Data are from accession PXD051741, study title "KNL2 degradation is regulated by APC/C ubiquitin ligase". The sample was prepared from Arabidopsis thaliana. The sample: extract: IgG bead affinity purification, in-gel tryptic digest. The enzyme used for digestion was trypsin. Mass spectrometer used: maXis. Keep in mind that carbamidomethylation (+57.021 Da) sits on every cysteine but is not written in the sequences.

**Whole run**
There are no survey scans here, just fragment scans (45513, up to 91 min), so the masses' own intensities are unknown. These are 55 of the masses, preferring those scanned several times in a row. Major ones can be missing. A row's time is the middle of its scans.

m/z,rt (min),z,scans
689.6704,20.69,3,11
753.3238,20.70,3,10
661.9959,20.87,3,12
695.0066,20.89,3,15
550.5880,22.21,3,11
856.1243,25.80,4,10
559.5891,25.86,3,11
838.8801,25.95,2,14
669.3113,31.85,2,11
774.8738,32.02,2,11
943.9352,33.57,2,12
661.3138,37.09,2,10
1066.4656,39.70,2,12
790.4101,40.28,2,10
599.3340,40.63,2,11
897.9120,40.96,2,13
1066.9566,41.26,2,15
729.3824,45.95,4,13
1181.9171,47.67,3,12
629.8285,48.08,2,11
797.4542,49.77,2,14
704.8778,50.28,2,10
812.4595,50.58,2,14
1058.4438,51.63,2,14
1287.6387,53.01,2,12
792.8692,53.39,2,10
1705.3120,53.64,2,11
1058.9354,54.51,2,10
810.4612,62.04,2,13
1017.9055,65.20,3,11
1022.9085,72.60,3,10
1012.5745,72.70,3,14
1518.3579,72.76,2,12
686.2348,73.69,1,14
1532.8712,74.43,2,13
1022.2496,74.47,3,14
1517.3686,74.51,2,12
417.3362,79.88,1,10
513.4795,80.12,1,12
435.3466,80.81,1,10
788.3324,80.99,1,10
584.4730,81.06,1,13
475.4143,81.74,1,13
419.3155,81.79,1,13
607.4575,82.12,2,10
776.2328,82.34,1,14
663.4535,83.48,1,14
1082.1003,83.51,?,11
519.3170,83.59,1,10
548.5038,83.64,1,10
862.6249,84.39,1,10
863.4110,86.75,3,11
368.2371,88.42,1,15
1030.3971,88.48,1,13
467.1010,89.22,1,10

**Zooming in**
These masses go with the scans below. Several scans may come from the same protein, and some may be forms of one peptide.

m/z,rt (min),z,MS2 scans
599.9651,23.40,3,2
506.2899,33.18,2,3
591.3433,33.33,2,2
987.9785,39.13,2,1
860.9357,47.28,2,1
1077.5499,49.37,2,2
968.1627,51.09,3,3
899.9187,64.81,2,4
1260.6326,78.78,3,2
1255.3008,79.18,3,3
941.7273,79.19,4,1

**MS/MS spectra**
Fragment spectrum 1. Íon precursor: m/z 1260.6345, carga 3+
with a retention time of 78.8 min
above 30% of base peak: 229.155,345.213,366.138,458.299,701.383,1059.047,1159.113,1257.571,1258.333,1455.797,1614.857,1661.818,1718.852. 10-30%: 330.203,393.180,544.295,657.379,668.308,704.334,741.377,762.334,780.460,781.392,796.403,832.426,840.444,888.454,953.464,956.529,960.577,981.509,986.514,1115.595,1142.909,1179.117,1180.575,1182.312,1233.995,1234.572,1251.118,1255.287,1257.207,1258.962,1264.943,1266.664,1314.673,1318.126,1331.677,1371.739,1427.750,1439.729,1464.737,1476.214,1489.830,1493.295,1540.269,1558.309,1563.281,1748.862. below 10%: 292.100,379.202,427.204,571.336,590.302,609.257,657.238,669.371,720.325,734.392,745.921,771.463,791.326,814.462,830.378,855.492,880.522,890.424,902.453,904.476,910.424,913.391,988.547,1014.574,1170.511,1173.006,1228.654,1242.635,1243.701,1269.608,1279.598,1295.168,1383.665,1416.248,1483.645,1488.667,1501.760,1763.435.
Call: LGEVEYLVLDEADQM(ox)LAVGFEEAVESILENLPTK (0.90)
Source protein: DEAD-box ATP-dependent RNA helicase 3, chloroplastic (RH3, Q8L7S8)
Peak labels: 345.21 y3; 458.30 y4; 657.38 y12++; 701.38 y6; 814.46 y7; 888.45 y16++; 1014.57 y9; 1242.64 b11-H2O; 1331.68 b12; 1718.85 y15

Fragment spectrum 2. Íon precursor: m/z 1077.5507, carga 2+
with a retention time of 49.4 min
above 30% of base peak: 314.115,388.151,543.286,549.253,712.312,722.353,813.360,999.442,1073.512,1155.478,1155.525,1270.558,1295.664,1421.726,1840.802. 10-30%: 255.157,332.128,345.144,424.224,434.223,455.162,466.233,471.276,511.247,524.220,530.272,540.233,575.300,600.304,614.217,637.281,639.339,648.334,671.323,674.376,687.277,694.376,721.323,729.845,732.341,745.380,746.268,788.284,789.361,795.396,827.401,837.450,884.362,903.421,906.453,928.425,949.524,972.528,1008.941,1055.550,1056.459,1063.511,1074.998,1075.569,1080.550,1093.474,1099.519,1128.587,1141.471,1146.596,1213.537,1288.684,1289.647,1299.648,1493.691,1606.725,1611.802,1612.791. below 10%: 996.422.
Call: GTDALAAALAHLSGFSQPPSSR (0.60); or another sequence or form (0.40)
Source protein: DEAD-box ATP-dependent RNA helicase 3, chloroplastic (RH3, Q8L7S8), if the peptide is right
Peak labels: 345.14 b4; 511.25 b6-H2O; 543.29 y5; 600.30 b7; 671.32 b8; 837.45 b10-H2O; 1299.65 y12; 1611.80 b17

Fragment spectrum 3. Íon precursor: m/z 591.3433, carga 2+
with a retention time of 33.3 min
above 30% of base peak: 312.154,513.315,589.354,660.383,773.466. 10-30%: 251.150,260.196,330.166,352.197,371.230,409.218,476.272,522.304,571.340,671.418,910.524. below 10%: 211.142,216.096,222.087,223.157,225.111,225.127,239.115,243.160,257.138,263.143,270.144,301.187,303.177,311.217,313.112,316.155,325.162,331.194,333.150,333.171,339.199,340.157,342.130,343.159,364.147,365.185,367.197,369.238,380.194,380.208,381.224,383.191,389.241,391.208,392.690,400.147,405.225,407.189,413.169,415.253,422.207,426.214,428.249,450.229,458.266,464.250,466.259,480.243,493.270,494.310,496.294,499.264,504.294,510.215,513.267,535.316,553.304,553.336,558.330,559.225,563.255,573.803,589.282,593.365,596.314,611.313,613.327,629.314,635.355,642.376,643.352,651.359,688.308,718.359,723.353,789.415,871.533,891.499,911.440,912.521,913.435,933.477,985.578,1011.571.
Call: GITHLFPIQR (0.99)
Source protein: DEAD-box ATP-dependent RNA helicase 3, chloroplastic (RH3, Q8L7S8)
Peak labels: 303.18 y2; 352.20 internal ITH; 381.22 a4; 391.21 b4-H2O; 409.22 b4; 494.31 a5; 499.26 internal THLF; 513.32 y4; 522.30 b5; 643.35 y5-NH3; 651.36 b6-H2O; 660.38 y5; 773.47 y6; 910.52 y7; 1011.57 y8

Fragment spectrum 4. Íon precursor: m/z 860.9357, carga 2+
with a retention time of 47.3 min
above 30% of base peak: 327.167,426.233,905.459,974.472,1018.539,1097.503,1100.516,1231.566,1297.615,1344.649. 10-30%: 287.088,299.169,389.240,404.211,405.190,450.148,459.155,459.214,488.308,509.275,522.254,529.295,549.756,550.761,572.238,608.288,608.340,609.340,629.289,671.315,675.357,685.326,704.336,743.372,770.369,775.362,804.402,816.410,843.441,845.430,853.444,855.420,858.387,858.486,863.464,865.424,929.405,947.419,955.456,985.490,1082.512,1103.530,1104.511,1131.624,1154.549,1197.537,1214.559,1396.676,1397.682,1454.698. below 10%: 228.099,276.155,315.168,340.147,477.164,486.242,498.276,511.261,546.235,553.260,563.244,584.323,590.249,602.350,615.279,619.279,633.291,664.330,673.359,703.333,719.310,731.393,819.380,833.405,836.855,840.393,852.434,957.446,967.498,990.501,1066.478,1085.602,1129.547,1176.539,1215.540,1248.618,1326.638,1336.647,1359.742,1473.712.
Call: ETMDLLITETGIGAEK (0.99)
Source protein: DUF7798 domain-containing protein (At2g15860, A0A178VMJ6)
Peak labels: 276.16 y2; 404.21 y4; 459.16 b4-H2O; 477.16 b4; 572.24 b5-H2O; 590.25 b5; 675.36 y7; 685.33 b6-H2O; 703.33 b6; 804.40 y8; 816.41 b7; 852.43 p-NH3++; 905.46 y9; 1018.54 y10; 1129.55 b10-H2O; 1131.62 y11; 1359.74 y13

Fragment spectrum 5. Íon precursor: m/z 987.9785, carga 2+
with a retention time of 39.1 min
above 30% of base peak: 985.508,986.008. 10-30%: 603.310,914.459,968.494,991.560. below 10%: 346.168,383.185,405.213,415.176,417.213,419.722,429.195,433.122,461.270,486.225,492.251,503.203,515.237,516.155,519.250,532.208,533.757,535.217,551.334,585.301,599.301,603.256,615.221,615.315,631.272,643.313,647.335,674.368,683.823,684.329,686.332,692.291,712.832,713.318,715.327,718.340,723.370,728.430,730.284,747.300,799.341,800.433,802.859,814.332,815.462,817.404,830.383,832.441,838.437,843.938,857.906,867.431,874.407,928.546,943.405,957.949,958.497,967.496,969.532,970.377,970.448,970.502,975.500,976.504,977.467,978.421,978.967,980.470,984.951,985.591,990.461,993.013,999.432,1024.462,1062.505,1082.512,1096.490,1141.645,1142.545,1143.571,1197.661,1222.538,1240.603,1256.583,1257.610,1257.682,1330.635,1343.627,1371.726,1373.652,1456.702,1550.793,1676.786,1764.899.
Call: NLAGYLSNNNPVDPTETR (0.99)
Source protein: MORF/ORRM1/DAG-like MORF domain-containing protein (C24_LOCUS24529, A0A5S9YB19)
Peak labels: 405.21 y3; 519.25 b5; 585.30 y5-H2O; 603.31 y5; 615.32 b6-NH3; 718.34 y6; 817.40 y7; 830.38 y15-NH3++; 874.41 y16++; 914.46 y8; 978.97 p-H2O++; 1142.55 y10; 1240.60 b12-NH3; 1256.58 y11; 1257.61 b12; 1343.63 y12; 1456.70 y13; 1676.79 y15

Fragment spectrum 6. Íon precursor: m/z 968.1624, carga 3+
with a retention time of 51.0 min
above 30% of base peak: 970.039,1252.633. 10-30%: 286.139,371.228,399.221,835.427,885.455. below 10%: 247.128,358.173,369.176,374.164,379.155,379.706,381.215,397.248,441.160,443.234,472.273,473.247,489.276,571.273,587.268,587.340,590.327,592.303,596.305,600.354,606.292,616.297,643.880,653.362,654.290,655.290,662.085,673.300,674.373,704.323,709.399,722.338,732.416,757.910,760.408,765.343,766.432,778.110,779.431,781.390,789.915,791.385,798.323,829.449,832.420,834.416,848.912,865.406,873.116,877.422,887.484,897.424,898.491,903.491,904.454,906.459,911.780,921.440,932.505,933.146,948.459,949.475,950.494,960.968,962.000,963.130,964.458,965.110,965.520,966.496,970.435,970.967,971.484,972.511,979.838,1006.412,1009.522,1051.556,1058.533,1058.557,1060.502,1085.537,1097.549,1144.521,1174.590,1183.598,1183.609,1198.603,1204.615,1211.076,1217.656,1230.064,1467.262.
Call: GLDIPNVDLVIHYELPNDPETFVHR (0.90)
Source protein: DEAD-box ATP-dependent RNA helicase 3, chloroplastic (RH3, Q8L7S8)
Peak labels: 286.14 b3; 371.23 a4; 381.22 b4-H2O; 399.22 b4; 443.23 y7++; 592.30 b6-H2O; 606.29 y10++; 709.40 b7; 781.39 b14-NH3++; 789.92 b14++; 873.12 y22+++; 877.42 y14++; 885.46 y7; 1009.52 b18++; 1097.55 y18++; 1252.63 y21++

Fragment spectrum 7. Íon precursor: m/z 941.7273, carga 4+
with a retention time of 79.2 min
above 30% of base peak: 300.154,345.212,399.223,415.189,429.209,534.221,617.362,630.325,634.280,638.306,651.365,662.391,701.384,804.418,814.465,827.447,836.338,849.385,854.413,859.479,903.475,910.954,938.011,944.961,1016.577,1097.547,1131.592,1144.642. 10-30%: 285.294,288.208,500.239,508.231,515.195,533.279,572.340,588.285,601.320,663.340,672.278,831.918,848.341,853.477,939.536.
Relative to scan 1, the neutral mass is about 16.00 Da lighter. The peaks in common include scan 1's y3, y6 and y7.
Call: LGEVEYLVLDEADQMLAVGFEEAVESILENLPTK (0.90)
Source protein: DEAD-box ATP-dependent RNA helicase 3, chloroplastic (RH3, Q8L7S8)
Peak labels: 300.15 b3; 345.21 y3; 399.22 b4; 572.34 y5; 701.38 y6; 804.42 b7; 814.47 y7; 903.48 b8; 1016.58 b9; 1131.59 b10

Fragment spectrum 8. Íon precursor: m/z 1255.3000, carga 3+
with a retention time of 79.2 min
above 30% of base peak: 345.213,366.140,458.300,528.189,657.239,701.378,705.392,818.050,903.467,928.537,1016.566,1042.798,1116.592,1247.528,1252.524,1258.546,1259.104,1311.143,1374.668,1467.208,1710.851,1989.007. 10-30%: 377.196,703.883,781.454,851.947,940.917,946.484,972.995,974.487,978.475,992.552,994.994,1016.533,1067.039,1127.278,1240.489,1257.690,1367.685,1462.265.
The same neutral mass as scan 7, at another charge and at about the same time. Recurring here: scan 7's b8, b9, y3 and y6.
Call: LGEVEYLVLDEADQMLAVGFEEAVESILENLPTK (0.60); or another sequence or form (0.40)
Source protein: DEAD-box ATP-dependent RNA helicase 3, chloroplastic (RH3, Q8L7S8), if the peptide is right
Peak labels: 345.21 y3; 458.30 y4; 701.38 y6; 903.47 b8; 1016.57 b9; 1374.67 y25++; 1989.01 b18

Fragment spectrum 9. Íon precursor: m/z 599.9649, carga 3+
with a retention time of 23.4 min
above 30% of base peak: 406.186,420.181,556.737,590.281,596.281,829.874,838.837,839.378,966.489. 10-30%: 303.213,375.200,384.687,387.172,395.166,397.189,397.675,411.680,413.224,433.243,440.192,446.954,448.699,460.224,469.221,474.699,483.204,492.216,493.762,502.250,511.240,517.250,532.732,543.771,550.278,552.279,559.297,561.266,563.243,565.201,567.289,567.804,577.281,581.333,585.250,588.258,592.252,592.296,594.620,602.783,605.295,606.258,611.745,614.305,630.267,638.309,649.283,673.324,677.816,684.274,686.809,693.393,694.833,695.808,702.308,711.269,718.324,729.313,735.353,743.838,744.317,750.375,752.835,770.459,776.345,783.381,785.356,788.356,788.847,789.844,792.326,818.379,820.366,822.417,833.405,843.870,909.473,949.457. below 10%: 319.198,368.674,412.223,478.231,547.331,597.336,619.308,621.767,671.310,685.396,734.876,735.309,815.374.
Call: DLLQHASGVGNSNSDKR (0.90)
Source protein: Protein INVOLVED IN DE NOVO 2 (IDN2, Q8VZ79)
Peak labels: 303.21 y2; 517.25 y10++; 590.28 b12++; 596.28 y12++; 619.31 y5; 638.31 b13-H2O++; 820.37 y7; 822.42 b8; 833.41 y16-NH3++

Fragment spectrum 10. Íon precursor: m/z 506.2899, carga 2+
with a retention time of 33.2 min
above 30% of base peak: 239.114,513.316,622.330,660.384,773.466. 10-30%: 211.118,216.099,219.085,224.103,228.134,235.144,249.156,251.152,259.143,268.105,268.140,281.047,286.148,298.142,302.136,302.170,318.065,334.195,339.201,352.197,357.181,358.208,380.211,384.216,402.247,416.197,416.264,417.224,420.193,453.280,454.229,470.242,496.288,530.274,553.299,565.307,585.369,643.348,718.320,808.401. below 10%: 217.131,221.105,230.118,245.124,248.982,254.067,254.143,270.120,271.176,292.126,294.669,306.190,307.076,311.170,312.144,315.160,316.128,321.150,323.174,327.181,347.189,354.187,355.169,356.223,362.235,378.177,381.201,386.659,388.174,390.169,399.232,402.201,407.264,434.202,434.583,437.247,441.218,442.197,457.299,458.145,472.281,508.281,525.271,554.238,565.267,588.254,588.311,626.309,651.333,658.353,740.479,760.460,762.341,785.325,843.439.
Compared with scan 3, this peptide measures about 170.11 Da lighter. Shared peaks include that scan's y4, y5 and y6. Moved by the same mass: that scan's b4 to 239.11 (b2 here), b5 to 352.20 (b3 here).
Call: THLFPIQR (0.95)
Source protein: DEAD-box ATP-dependent RNA helicase 3, chloroplastic (RH3, Q8L7S8)
Peak labels: 211.12 a2; 221.11 b2-H2O; 239.11 b2; 286.15 y2-NH3; 339.20 internal PIQ; 352.20 b3; 399.23 y3-NH3; 416.26 y3; 496.29 y4-NH3; 513.32 y4; 643.35 y5-NH3; 660.38 y5; 773.47 y6

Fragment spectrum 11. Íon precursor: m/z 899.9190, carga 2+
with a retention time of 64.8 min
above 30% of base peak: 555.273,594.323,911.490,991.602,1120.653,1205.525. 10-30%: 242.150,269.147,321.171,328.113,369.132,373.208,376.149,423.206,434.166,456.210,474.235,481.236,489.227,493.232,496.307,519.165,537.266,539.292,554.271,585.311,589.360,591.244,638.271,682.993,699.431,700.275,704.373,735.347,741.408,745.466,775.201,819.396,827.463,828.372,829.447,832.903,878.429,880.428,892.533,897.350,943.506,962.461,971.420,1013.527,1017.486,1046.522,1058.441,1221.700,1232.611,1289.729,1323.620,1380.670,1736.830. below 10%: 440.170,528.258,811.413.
Call: (pyro)-QIQQLFSFADEMSGSK (0.90)
Source protein: DUF7798 domain-containing protein (At2g15860, A0A178VMJ6)
Peak labels: 481.24 b4; 594.32 b5; 638.27 y6; 811.41 b7-NH3; 971.42 y9; 1046.52 b9; 1058.44 y10; 1205.53 y11

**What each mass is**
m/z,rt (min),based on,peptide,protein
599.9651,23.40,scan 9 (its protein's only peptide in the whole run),DLLQHASGVGNSNSDKR,IDN2 (rests on one peptide)
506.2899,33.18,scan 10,THLFPIQR,RH3
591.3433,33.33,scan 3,GITHLFPIQR,RH3
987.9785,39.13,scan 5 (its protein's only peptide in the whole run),NLAGYLSNNNPVDPTETR,MORF/ORRM1/DAG-like MORF domain-containing protein (A0A5S9YB19) (rests on one peptide)
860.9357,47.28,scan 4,ETMDLLITETGIGAEK,DUF7798 domain-containing protein (A0A178VMJ6)
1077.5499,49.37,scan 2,GTDALAAALAHLSGFSQPPSSR (uncertain),"RH3, if the peptide is right"
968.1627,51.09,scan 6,GLDIPNVDLVIHYELPNDPETFVHR,RH3
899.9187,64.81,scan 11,(pyro)-QIQQLFSFADEMSGSK,DUF7798 domain-containing protein (A0A178VMJ6)
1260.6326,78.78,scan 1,LGEVEYLVLDEADQM(ox)LAVGFEEAVESILENLPTK,RH3
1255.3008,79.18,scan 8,LGEVEYLVLDEADQMLAVGFEEAVESILENLPTK (uncertain),"RH3, if the peptide is right"
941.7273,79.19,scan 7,LGEVEYLVLDEADQMLAVGFEEAVESILENLPTK,RH3

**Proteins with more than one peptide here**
- Scans 1, 3, 6, 7 and 10: 4 peptides of DEAD-box ATP-dependent RNA helicase 3, chloroplastic (RH3, Q8L7S8). These scans cover residues 121-130, 250-283 and 413-437 of its 748 residues. Scans 2 and 8 may belong here too.
- Scans 4 and 11: 2 peptides of DUF7798 domain-containing protein (At2g15860, A0A178VMJ6). These scans cover residues 210-225 and 288-303 of its 512 residues.